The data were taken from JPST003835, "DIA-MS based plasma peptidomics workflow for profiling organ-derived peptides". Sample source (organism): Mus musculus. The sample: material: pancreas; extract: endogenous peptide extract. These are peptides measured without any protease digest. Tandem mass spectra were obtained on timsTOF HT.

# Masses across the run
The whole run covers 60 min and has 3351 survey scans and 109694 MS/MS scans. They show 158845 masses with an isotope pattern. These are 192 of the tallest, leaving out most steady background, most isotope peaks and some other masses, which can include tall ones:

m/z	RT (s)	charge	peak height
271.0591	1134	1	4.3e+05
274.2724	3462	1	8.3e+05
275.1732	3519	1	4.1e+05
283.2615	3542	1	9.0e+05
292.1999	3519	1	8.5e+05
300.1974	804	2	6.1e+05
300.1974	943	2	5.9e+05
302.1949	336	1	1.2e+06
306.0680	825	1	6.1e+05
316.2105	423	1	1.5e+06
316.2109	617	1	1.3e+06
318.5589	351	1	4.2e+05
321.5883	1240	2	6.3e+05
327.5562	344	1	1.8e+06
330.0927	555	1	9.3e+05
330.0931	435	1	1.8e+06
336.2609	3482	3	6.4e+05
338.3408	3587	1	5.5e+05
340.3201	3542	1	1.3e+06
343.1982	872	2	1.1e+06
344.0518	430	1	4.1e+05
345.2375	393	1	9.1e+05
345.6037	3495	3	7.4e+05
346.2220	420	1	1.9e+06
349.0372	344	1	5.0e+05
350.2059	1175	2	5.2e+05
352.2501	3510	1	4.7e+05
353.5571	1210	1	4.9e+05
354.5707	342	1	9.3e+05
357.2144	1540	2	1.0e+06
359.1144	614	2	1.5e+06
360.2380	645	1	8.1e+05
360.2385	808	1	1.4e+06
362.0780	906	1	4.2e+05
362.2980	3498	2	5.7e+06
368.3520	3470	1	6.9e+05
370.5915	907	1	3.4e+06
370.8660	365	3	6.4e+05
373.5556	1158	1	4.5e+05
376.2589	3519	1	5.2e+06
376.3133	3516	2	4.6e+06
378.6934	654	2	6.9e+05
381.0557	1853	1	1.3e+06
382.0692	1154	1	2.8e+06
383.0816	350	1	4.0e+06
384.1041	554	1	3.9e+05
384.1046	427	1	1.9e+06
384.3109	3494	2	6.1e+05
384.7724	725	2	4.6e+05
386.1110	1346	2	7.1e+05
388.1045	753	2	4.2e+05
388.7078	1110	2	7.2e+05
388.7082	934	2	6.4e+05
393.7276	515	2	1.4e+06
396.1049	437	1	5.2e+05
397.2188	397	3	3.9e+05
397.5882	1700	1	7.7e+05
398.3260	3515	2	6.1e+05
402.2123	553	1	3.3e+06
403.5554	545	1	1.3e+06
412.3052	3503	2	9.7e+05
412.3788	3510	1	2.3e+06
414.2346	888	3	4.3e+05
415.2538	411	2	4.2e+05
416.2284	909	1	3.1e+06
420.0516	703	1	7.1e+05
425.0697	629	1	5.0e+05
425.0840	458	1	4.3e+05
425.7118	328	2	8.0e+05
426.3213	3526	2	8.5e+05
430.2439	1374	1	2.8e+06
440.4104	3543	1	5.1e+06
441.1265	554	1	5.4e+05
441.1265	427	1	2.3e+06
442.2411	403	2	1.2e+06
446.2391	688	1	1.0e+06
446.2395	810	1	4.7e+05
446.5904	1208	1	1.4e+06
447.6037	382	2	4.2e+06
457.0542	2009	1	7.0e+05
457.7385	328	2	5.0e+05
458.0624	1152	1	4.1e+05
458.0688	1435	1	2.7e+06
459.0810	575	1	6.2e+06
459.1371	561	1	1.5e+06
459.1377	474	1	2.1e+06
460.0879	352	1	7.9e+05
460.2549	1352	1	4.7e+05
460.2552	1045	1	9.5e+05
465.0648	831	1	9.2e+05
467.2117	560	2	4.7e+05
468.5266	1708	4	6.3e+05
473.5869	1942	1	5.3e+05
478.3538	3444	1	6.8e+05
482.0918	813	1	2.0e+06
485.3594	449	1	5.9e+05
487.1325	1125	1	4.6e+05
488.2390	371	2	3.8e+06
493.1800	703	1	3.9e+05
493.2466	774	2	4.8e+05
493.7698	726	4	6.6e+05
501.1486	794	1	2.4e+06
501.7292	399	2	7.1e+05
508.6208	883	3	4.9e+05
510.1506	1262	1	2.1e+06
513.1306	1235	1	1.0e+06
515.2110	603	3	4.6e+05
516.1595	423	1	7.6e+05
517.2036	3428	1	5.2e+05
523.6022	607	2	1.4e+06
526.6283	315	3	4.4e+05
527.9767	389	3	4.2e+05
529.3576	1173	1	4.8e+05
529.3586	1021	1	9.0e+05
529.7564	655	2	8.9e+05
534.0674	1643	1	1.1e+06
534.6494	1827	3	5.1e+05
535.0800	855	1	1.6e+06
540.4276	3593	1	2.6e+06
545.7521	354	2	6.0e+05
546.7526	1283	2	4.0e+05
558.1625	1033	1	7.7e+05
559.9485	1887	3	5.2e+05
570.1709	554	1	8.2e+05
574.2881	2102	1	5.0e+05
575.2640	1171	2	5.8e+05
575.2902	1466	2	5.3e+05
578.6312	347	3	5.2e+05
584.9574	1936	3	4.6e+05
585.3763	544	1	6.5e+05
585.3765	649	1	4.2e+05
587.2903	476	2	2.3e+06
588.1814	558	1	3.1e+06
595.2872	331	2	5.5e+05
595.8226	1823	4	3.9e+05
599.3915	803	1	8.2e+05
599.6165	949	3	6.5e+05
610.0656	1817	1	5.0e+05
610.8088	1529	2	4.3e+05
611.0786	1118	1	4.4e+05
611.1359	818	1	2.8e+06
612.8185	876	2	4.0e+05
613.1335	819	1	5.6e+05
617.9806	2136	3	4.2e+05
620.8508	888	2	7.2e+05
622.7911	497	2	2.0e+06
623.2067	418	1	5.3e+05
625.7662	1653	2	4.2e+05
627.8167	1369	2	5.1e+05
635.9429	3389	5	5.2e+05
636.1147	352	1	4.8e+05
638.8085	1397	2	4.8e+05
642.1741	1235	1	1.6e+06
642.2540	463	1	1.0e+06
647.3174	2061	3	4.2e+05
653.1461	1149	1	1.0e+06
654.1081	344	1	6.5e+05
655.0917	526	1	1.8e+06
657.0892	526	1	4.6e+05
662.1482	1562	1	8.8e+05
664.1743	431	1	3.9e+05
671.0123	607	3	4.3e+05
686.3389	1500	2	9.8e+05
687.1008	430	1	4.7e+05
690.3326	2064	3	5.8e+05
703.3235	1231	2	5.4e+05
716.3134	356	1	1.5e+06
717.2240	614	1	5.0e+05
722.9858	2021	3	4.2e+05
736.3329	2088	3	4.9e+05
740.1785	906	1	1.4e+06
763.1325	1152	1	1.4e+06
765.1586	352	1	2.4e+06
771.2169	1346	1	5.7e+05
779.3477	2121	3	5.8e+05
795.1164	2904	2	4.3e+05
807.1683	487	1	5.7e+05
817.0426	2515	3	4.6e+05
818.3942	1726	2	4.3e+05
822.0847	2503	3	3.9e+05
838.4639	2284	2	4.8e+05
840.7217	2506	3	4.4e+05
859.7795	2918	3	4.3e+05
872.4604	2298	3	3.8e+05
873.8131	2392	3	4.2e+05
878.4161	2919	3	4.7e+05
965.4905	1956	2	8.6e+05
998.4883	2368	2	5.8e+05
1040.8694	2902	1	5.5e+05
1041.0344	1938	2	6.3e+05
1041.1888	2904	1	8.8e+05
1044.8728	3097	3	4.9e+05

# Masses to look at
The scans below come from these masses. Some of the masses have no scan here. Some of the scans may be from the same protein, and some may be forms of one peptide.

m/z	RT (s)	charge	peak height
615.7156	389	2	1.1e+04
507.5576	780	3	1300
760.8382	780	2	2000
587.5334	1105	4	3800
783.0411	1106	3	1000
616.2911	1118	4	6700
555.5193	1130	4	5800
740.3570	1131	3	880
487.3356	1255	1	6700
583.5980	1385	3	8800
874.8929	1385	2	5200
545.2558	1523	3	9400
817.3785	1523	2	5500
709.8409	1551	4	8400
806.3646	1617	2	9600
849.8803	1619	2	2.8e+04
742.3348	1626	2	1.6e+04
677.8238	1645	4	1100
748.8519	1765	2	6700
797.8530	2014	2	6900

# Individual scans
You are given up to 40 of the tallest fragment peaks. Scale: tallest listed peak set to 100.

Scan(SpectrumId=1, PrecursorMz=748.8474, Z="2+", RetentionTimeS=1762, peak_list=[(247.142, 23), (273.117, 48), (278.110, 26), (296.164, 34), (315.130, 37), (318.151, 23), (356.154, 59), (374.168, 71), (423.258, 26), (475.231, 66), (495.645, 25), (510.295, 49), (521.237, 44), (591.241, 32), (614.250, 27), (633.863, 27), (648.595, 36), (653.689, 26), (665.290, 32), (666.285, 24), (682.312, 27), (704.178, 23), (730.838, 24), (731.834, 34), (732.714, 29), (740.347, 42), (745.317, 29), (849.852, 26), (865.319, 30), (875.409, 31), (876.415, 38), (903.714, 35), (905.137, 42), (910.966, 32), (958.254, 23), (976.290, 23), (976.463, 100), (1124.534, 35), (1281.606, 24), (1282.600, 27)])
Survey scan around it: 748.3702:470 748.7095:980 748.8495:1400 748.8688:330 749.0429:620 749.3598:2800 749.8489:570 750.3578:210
Labelled peaks: 423.26: y3 +KYL | 510.30: y4 +S | 875.41: y7 +SDY | 976.46: y8 +T | 1281.61: y11 +GTF | 273.12: b3 +SQG | 374.17: b4 +T | 521.24: b5 +F | 356.15: b4-H2O | 740.35: p-NH3 2+ | 1282.60: y11 M+1
Proposed peptide: SQGTFTSDYSKYL, probability 99%
Source protein: Pro-glucagon (Gcg, P55095)

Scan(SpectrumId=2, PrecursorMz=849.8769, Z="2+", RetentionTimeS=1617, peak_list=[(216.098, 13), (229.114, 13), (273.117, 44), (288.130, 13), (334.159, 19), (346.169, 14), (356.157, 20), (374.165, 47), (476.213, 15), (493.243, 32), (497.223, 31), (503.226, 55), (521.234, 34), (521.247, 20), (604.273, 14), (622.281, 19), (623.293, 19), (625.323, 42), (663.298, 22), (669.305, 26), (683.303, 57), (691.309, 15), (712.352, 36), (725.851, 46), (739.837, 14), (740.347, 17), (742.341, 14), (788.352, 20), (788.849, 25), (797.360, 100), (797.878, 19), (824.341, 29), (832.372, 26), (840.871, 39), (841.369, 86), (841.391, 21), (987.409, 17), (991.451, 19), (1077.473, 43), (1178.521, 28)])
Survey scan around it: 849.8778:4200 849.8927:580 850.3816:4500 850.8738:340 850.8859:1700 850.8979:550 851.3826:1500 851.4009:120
Compared with scan 1, this peptide measures about 202.06 Da heavier. Shared peaks include scan 1's b3, b4 and b5. Shifted by that mass: scan 1's y3 to 625.32 (y5 here), y4 to 712.35 (y6 here), y7 to 1077.47 (y9 here), y8 to 1178.52 (y10 here).
Labelled peaks: 334.16: y3 +LDS | 497.22: y4 +Y | 625.32: y5 +K | 712.35: y6 +S | 1077.47: y9 +SDY | 1178.52: y10 +T | 663.30: y11 2+ +F | 742.34: y13 2+ +GT | 216.10: b2 +SQ | 273.12: b3 +G | 374.17: b4 +T | 521.23: b5 +F | 622.28: b6 +T | 824.34: b8 +SD | 987.41: b9 +Y | 683.30: b12 2+ +SKY | 739.84: b13 2+ +L | 797.36: b14 2+ +D | 356.16: b4-H2O | 503.23: b5-H2O | 604.27: b6-H2O | 691.31: b7-H2O | 788.35: b14-H2O 2+ | 788.85: b14-NH3 2+ | 346.17: a4 | 493.24: a5 | 840.87: p-H2O 2+ | 841.37: p-NH3 2+
Proposed peptide: SQGTFTSDYSKYLDS, probability 99%
Source protein: Pro-glucagon (Gcg, P55095)

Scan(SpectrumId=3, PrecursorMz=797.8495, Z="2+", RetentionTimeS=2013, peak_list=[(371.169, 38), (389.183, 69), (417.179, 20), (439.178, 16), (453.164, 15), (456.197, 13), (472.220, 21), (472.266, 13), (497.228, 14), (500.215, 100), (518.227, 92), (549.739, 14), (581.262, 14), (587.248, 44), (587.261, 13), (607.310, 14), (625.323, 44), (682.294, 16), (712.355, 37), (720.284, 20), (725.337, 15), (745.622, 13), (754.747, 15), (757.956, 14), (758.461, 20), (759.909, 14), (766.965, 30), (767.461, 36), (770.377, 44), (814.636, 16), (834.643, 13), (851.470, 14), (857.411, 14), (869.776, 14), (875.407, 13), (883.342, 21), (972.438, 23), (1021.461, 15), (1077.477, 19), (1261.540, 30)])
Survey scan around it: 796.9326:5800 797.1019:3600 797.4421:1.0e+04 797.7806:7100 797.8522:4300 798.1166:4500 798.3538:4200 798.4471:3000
Against scan 2, this peptide measures about 104.05 Da lighter. Recurring here: that scan's y4, y5, y6 and y9. Shifted by that mass: that scan's b5 to 417.18 (b4 here), b6 to 518.23 (b5 here), b8 to 720.28 (b7 here), b9 to 883.34 (b8 here).
Labelled peaks: 497.23: y4 | 625.32: y5 +K | 712.36: y6 +S | 875.41: y7 +Y | 1077.48: y9 +SD | 417.18: b4 | 518.23: b5 +T | 720.28: b7 +SD | 883.34: b8 +Y | 549.74: b10 2+ +SK | 1261.54: b11 +Y | 607.31: y5-H2O | 857.41: y7-H2O | 972.44: y8-H2O | 581.26: y10-NH3 2+ | 500.22: b5-H2O | 587.25: b6-H2O | 389.18: a4 | 453.16: internal-SDYS
Proposed peptide: [-17.0265]-QGTFTSDYSKYLDS, probability 99%
Source protein: Pro-glucagon (Gcg, P55095)

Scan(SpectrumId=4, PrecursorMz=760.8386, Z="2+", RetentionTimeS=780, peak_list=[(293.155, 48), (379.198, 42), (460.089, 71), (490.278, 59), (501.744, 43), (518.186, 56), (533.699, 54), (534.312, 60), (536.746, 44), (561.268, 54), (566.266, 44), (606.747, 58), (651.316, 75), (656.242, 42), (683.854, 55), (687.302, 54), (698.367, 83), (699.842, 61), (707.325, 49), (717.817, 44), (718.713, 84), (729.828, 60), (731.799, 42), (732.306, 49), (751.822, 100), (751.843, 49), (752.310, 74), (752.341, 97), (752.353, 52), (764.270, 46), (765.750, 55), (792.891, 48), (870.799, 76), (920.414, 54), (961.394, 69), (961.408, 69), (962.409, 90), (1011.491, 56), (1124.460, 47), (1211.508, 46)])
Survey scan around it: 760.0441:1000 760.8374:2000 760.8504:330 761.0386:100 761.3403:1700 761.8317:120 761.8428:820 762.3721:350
Labelled peaks: 961.39: b9 | 1124.46: b10 +Y | 1211.51: b11 +S | 293.16: y2-NH3 | 379.20: y3-H2O | 751.82: p-H2O 2+ | 752.31: p-NH3 2+
Proposed peptide: HSQGTFTSDYSKY, probability 90%
Source protein: Pro-glucagon (Gcg, P55095)

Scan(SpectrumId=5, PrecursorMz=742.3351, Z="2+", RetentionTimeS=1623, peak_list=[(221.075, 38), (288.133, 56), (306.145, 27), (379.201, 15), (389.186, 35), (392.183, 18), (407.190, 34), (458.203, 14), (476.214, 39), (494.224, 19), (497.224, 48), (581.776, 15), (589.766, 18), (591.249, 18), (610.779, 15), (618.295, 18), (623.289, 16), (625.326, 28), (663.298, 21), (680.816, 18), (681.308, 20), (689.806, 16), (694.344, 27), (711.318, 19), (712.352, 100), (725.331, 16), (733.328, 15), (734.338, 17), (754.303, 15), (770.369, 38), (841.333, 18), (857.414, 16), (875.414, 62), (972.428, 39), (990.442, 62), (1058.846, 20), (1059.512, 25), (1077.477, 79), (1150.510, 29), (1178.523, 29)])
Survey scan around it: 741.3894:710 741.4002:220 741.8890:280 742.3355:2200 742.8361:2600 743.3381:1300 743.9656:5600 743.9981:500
Compared with scan 2, this peptide measures about 215.08 Da lighter. Shared peaks include that scan's y4, y5, y6, y9, y10 and y11 2+. Shifted by that mass, divided by the ion's charge: scan 2's b5 to 306.15 (b3 here), b6 to 407.19 (b4 here), b14 2+ to 689.81 (b12 2+ here).
Labelled peaks: 221.08: y2 +DS | 497.22: y4 +YL | 625.33: y5 +K | 712.35: y6 +S | 875.41: y7 +Y | 990.44: y8 +D | 1077.48: y9 +S | 1178.52: y10 +T | 589.77: y10 2+ | 663.30: y11 2+ +F | 306.15: b3 +GTF | 407.19: b4 +T | 494.22: b5 +S | 1150.51: b10 | 689.81: b12 2+ +LD | 694.34: y6-H2O | 857.41: y7-H2O | 972.43: y8-H2O | 288.13: b3-H2O | 389.19: b4-H2O | 476.21: b5-H2O | 754.30: b7-H2O | 841.33: b8-H2O | 623.29: b11-H2O 2+ | 733.33: p-H2O 2+ | 392.18: internal-YLD
Proposed peptide: GTFTSDYSKYLDS, probability 99%
Source protein: Pro-glucagon (Gcg, P55095)

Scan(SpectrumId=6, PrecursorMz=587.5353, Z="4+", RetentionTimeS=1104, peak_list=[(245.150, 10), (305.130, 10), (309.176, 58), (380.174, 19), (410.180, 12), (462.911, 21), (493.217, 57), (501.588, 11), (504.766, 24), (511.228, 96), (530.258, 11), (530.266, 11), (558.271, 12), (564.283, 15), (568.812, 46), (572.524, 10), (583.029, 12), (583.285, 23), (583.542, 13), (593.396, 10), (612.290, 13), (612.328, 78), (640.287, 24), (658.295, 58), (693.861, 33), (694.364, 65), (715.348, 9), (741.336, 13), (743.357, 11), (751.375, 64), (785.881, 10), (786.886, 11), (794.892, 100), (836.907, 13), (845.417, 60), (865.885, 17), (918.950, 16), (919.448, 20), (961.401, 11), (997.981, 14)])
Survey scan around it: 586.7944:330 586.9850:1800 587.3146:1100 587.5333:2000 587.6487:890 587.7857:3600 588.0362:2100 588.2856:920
Labelled peaks: 309.18: y5 2+ | 504.77: y8 2+ +YLD | 568.81: y9 2+ +K | 612.33: y10 2+ +S | 693.86: y11 2+ +Y | 462.91: y11 3+ | 751.38: y12 2+ +D | 794.89: y13 2+ +S | 530.27: y13 3+ | 845.42: y14 2+ +T | 918.95: y15 2+ +F | 997.98: y17 2+ +GT | 410.18: b4 | 511.23: b5 +T | 658.30: b6 +F | 380.17: b7 2+ +T | 961.40: b9 +SD | 865.89: b15 2+ | 715.35: y6-NH3 | 785.88: y13-H2O 2+ | 836.91: y14-NH3 2+ | 493.22: b5-H2O | 640.29: b6-H2O | 741.34: b7-H2O | 583.03: p-H2O 4+ | 583.29: p-NH3 4+ | 919.45: y15 2+ M+1
Proposed peptide: HSQGTFTSDYSKYLDSRRAQ, probability 99%
Source protein: Pro-glucagon (Gcg, P55095)

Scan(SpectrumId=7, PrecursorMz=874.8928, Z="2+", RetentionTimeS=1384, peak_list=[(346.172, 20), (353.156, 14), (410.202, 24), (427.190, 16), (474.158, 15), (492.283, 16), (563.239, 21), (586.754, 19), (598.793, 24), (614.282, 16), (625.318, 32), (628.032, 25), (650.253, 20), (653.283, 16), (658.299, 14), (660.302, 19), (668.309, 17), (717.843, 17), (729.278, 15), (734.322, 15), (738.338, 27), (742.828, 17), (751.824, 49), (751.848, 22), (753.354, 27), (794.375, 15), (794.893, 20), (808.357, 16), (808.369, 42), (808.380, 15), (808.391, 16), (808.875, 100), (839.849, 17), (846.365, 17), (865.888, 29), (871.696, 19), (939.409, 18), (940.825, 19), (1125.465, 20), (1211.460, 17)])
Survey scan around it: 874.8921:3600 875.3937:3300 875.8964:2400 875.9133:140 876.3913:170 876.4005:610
Labelled peaks: 625.32: y5 | 353.16: b3 +HSQ | 658.30: b6 +GTF | 846.37: b8 +TS | 751.82: b13 2+ | 808.37: b14 2+ +L | 742.83: b13-H2O 2+ | 865.89: p-H2O 2+ | 492.28: internal-SKYL
Proposed peptide: HSQGTFTSDYSKYLD, probability 90%
Source protein: Pro-glucagon (Gcg, P55095)

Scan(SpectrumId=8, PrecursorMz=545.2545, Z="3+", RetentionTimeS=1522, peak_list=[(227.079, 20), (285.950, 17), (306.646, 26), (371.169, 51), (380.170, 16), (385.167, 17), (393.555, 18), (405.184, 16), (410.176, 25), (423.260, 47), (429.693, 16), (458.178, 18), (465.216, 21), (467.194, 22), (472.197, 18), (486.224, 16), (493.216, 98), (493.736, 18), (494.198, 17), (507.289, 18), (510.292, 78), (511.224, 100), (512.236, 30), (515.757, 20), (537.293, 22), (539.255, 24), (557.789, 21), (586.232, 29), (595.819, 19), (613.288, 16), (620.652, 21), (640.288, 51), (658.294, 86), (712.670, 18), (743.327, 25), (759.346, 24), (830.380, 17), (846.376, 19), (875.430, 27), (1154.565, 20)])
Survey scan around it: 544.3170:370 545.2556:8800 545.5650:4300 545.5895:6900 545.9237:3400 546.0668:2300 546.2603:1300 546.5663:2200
Against scan 7, this peptide measures about 115.03 Da lighter. The peaks in common include that scan's b6 and b8. Shifted by that mass: scan 7's y5 to 510.29 (y4 here).
Labelled peaks: 423.26: y3 +KYL | 510.29: y4 +S | 875.43: y7 +SDY | 410.18: b4 | 511.22: b5 +T | 658.29: b6 +F | 759.35: b7 +T | 380.17: b7 2+ | 846.38: b8 +S | 429.69: y7-NH3 2+ | 493.22: b5-H2O | 494.20: b5-NH3 | 640.29: b6-H2O | 371.17: b7-H2O 2+ | 472.20: b9-H2O 2+ | 743.33: b13-NH3 2+ | 539.26: p-H2O 3+
Proposed peptide: HSQGTFTSDYSKYL, probability 99%
Source protein: Pro-glucagon (Gcg, P55095)

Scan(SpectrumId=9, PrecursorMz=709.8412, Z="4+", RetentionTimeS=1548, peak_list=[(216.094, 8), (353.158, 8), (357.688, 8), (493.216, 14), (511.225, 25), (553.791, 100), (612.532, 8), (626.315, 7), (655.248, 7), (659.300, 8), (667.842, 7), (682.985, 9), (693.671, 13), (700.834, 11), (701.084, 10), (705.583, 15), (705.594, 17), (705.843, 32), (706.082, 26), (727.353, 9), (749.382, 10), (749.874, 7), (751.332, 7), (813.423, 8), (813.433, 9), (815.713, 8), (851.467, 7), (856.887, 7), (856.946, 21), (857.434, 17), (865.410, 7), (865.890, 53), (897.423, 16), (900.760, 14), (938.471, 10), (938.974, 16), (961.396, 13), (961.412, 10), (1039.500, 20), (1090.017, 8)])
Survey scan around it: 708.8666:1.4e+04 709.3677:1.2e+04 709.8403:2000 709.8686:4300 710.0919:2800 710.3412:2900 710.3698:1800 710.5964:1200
Compared with scan 6, this peptide measures about 489.22 Da heavier. Shared peaks include that scan's b5, b9 and b15 2+. Shifted by that mass, divided by the ion's charge: scan 6's y5 2+ to 553.79 (y9 2+ here), y8 2+ to 749.38 (y12 2+ here), y9 2+ to 813.42 (y13 2+ here), y10 2+ to 856.95 (y14 2+ here), y11 2+ to 938.47 (y15 2+ here).
Labelled peaks: 553.79: y9 2+ | 667.84: y11 2+ +LD | 749.38: y12 2+ +Y | 813.42: y13 2+ +K | 856.95: y14 2+ +S | 938.47: y15 2+ +Y | 1039.50: y17 2+ +SD | 1090.02: y18 2+ +T | 353.16: b3 +HSQ | 511.23: b5 +GT | 961.40: b9 | 865.89: b15 2+ | 897.42: b23 3+ | 493.22: b5-H2O | 856.89: b15-H2O 2+ | 705.58: p-NH3 4+ | 938.97: y15 2+ M+1
Proposed peptide: HSQGTFTSDYSKYLDSRRAQDFVQ, probability 90%
Source protein: Pro-glucagon (Gcg, P55095)

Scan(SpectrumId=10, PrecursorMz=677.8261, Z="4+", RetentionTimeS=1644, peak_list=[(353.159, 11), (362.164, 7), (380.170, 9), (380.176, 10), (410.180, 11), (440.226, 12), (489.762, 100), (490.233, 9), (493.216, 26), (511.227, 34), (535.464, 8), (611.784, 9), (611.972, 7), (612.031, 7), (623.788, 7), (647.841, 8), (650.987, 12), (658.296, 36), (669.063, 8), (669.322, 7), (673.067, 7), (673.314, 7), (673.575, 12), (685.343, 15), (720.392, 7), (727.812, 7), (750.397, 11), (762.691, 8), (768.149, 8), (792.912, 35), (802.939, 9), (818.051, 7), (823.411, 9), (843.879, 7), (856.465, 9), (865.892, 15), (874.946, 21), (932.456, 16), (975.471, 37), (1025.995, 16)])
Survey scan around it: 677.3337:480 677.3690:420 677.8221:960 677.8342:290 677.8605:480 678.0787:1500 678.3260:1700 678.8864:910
Compared with scan 9, this peptide measures about 128.06 Da lighter. The peaks in common include that scan's b3, b5 and b15 2+. Moved by the same mass, divided by the ion's charge: that scan's y9 2+ to 489.76 (y8 2+ here), y12 2+ to 685.34 (y11 2+ here), y14 2+ to 792.91 (y13 2+ here), y17 2+ to 975.47 (y16 2+ here), y18 2+ to 1026.00 (y17 2+ here).
Labelled peaks: 380.18: y3 +DFV | 489.76: y8 2+ | 685.34: y11 2+ +YLD | 792.91: y13 2+ +SK | 975.47: y16 2+ +SDY | 1026.00: y17 2+ +T | 353.16: b3 +HSQ | 410.18: b4 +G | 511.23: b5 +T | 658.30: b6 +F | 865.89: b15 2+ | 490.23: y4-H2O | 493.22: b5-H2O | 673.31: p-H2O 4+ | 673.58: p-NH3 4+
Proposed peptide: HSQGTFTSDYSKYLDSRRAQDFV, probability 90%
Source protein: Pro-glucagon (Gcg, P55095)

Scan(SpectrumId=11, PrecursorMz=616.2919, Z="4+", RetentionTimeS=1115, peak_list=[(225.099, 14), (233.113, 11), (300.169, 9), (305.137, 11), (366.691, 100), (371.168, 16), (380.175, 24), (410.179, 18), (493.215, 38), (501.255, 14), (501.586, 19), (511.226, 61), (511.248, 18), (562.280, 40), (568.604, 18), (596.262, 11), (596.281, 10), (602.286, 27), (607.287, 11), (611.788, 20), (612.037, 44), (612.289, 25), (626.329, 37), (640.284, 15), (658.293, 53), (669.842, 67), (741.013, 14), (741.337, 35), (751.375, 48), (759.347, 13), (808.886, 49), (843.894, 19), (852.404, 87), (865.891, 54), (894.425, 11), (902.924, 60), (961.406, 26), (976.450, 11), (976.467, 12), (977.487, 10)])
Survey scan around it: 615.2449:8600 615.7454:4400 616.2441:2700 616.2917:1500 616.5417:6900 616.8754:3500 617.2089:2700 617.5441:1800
Relative to scan 6, this peptide measures about 115.03 Da heavier. Shared peaks include that scan's b4, b5, b6, b7 2+, b9 and b15 2+. Moved by the same mass, divided by the ion's charge: scan 6's y5 2+ to 366.69 (y6 2+ here), y8 2+ to 562.28 (y9 2+ here), y9 2+ to 626.33 (y10 2+ here), y10 2+ to 669.84 (y11 2+ here), y11 2+ to 751.38 (y12 2+ here).
Labelled peaks: 366.69: y6 2+ | 562.28: y9 2+ +YLD | 626.33: y10 2+ +K | 669.84: y11 2+ +S | 751.38: y12 2+ +Y | 501.26: y12 3+ | 808.89: y13 2+ +D | 852.40: y14 2+ +S | 568.60: y14 3+ | 902.92: y15 2+ +T | 602.29: y15 3+ | 976.47: y16 2+ +F | 225.10: b2 +HS | 410.18: b4 +QG | 511.23: b5 +T | 658.29: b6 +F | 759.35: b7 +T | 380.18: b7 2+ | 961.41: b9 +SD | 865.89: b15 2+ | 843.89: y14-NH3 2+ | 894.43: y15-NH3 2+ | 493.22: b5-H2O | 640.28: b6-H2O | 741.34: b7-H2O | 371.17: b7-H2O 2+ | 611.79: p-H2O 4+ | 612.04: p-NH3 4+ | 501.59: y12 3+ M+1 | 612.29: p-NH3 4+ M+1
Proposed peptide: HSQGTFTSDYSKYLDSRRAQD, probability 99%
Source protein: Pro-glucagon (Gcg, P55095)

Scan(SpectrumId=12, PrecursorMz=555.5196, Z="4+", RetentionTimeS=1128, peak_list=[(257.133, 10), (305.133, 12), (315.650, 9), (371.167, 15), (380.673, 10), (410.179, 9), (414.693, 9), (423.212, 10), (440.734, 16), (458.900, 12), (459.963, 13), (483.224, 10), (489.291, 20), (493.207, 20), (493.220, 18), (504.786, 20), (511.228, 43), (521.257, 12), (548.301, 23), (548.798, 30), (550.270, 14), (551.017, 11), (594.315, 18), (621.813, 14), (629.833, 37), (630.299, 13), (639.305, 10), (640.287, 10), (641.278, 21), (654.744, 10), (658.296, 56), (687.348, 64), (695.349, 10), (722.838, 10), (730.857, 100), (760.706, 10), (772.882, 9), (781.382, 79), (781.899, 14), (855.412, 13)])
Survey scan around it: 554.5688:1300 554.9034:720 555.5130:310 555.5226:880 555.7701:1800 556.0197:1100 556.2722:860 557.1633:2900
Relative to scan 6, the neutral mass is about 128.06 Da lighter. The peaks in common include that scan's b4, b5 and b6. Moved by the same mass, divided by the ion's charge: scan 6's y8 2+ to 440.73 (y7 2+ here), y9 2+ to 504.79 (y8 2+ here), y10 2+ to 548.30 (y9 2+ here), y11 2+ to 629.83 (y10 2+ here), y12 2+ to 687.35 (y11 2+ here).
Labelled peaks: 489.29: y4 | 440.73: y7 2+ +YLD | 504.79: y8 2+ +K | 548.30: y9 2+ +S | 629.83: y10 2+ +Y | 687.35: y11 2+ +D | 730.86: y12 2+ +S | 781.38: y13 2+ +T | 521.26: y13 3+ | 410.18: b4 | 511.23: b5 +T | 658.30: b6 +F | 772.88: y13-NH3 2+ | 493.22: b5-H2O | 640.29: b6-H2O | 641.28: b6-NH3 | 371.17: b7-H2O 2+ | 414.69: b8-H2O 2+ | 630.30: a6 | 551.02: p-H2O 4+ | 548.80: y9 2+ M+1
Proposed peptide: HSQGTFTSDYSKYLDSRRA, probability 99%
Source protein: Pro-glucagon (Gcg, P55095)

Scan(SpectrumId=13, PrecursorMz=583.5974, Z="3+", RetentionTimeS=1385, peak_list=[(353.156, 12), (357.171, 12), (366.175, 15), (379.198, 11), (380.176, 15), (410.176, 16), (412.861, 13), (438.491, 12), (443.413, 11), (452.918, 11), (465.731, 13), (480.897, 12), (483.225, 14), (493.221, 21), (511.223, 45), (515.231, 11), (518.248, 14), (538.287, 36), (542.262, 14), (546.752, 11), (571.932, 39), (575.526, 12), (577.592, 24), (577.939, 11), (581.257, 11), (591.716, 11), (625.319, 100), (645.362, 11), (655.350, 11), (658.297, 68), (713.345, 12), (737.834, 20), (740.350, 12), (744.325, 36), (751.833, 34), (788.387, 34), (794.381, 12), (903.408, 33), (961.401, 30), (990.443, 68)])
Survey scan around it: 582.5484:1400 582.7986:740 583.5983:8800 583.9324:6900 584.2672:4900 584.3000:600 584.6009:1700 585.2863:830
The same neutral mass as scan 7, in a different charge state and at about the same time. Recurring here: scan 7's b3, b6, b13 2+ and y5.
Labelled peaks: 538.29: y4 | 625.32: y5 +S | 788.39: y6 +Y | 903.41: y7 +D | 990.44: y8 +S | 353.16: b3 +HSQ | 410.18: b4 +G | 511.22: b5 +T | 658.30: b6 +F | 380.18: b7 2+ +T | 961.40: b9 +SD | 751.83: b13 2+ | 493.22: b5-H2O | 577.59: p-H2O 3+ | 379.20: internal-YSK | 542.26: internal-YSKY
Proposed peptide: HSQGTFTSDYSKYLD, probability 99%
Source protein: Pro-glucagon (Gcg, P55095)

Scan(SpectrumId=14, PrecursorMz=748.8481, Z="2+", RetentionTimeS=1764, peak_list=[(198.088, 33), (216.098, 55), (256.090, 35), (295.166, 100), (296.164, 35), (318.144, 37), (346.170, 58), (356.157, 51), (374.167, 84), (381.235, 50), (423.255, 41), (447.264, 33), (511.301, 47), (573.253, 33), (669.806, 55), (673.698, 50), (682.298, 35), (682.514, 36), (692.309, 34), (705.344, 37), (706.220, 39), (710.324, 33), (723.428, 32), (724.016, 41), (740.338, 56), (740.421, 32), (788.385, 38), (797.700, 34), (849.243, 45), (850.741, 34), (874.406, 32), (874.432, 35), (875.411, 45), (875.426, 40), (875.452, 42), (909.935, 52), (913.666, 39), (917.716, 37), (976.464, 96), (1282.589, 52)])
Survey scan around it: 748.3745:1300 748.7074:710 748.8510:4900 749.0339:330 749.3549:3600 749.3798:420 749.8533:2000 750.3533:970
Same precursor as scan 1 and at about the same time. The peaks in common include scan 1's b4, y3, y7 and y8.
Labelled peaks: 295.17: y2 +YL | 423.26: y3 +K | 788.39: y6 +DYS | 875.41: y7 +S | 976.46: y8 +T | 216.10: b2 +SQ | 374.17: b4 +GT | 198.09: b2-H2O | 256.09: b3-NH3 | 356.16: b4-H2O | 346.17: a4 | 740.34: p-NH3 2+
Proposed peptide: SQGTFTSDYSKYL, probability 99%
Source protein: Pro-glucagon (Gcg, P55095)

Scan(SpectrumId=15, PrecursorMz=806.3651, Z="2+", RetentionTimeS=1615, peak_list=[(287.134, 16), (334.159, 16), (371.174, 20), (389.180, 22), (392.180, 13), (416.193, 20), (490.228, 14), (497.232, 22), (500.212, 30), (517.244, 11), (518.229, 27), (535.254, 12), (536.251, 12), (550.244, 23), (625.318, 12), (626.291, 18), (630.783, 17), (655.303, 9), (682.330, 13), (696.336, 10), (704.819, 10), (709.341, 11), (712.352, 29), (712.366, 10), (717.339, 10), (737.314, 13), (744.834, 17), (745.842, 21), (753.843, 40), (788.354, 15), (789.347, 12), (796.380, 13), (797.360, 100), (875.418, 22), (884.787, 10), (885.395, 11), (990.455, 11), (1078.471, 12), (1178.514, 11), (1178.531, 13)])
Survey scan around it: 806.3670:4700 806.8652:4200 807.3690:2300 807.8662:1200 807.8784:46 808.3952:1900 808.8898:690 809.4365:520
Compared with scan 3, this peptide measures about 17.03 Da heavier. Recurring here: scan 3's y4, y5, y6 and y7. Shifted by that mass: that scan's b5 to 535.25, b7 to 737.31.
Labelled peaks: 334.16: y3 +LDS | 497.23: y4 +Y | 625.32: y5 +K | 712.35: y6 +S | 875.42: y7 +Y | 990.46: y8 +D | 1178.51: y10 +TS | 287.13: b3 +QGT | 535.25: b5 +FT | 737.31: b7 +SD | 696.34: b12 2+ | 753.84: b13 2+ +D | 704.82: y12-H2O 2+ | 416.19: b4-H2O | 517.24: b5-H2O | 518.23: b5-NH3 | 630.78: b11-H2O 2+ | 744.83: b13-H2O 2+ | 797.36: p-H2O 2+ | 392.18: internal-YLD
Proposed peptide: QGTFTSDYSKYLDS, probability 99%
Source protein: Pro-glucagon (Gcg, P55095)

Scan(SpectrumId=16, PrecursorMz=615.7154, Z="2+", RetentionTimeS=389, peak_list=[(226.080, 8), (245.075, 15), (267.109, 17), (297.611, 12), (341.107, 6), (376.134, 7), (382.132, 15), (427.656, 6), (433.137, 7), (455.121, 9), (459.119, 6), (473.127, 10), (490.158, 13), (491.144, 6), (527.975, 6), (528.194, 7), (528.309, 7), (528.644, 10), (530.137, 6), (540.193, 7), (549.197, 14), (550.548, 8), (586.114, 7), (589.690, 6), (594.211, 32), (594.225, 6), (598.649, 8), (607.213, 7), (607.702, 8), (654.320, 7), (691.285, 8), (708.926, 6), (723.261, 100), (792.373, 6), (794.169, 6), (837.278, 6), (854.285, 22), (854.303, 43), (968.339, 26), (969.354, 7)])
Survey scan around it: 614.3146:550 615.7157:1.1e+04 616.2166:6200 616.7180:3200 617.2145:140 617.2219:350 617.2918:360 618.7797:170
Labelled peaks: 267.11: b2 +HE | 382.13: b3 +D | 594.21: b5 +PD | 297.61: b5 2+ | 723.26: b6 +E | 854.30: b7 +M | 427.66: b7 2+ | 968.34: b8 +N | 549.20: b9 2+ +E | 245.08: y2-H2O | 490.16: y4-H2O | 491.14: y4-NH3 | 540.19: b9-H2O 2+ | 607.21: p-NH3 2+
Proposed peptide: HEDPDEMNED, probability 99%
Source protein: Pro-glucagon (Gcg, P55095)

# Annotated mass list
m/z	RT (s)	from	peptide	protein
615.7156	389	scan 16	HEDPDEMNED	Gcg
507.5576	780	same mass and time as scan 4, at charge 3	HSQGTFTSDYSKY	Gcg
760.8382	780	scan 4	HSQGTFTSDYSKY	Gcg
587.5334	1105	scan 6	HSQGTFTSDYSKYLDSRRAQ	Gcg
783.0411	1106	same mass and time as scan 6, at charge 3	HSQGTFTSDYSKYLDSRRAQ	Gcg
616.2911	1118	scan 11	HSQGTFTSDYSKYLDSRRAQD	Gcg
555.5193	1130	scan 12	HSQGTFTSDYSKYLDSRRA	Gcg
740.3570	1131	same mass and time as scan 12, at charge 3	HSQGTFTSDYSKYLDSRRA	Gcg
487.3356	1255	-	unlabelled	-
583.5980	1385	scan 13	HSQGTFTSDYSKYLD	Gcg
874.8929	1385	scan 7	HSQGTFTSDYSKYLD	Gcg
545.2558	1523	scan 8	HSQGTFTSDYSKYL	Gcg
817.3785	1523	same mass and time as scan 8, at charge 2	HSQGTFTSDYSKYL	Gcg
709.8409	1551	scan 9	HSQGTFTSDYSKYLDSRRAQDFVQ	Gcg
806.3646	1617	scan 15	QGTFTSDYSKYLDS	Gcg
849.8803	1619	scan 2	SQGTFTSDYSKYLDS	Gcg
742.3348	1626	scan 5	GTFTSDYSKYLDS	Gcg
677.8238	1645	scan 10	HSQGTFTSDYSKYLDSRRAQDFV	Gcg
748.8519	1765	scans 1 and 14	SQGTFTSDYSKYL	Gcg
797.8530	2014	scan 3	[-17.0265]-QGTFTSDYSKYLDS	Gcg

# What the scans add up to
- Scans 1, 2, 3, 4, 5, 6, 7, 8, 9, 10, 11, 12, 13, 14, 15 and 16: 13 peptides of Pro-glucagon (Gcg, P55095). These scans cover residues 41-50 and 53-76 of its 180 residues.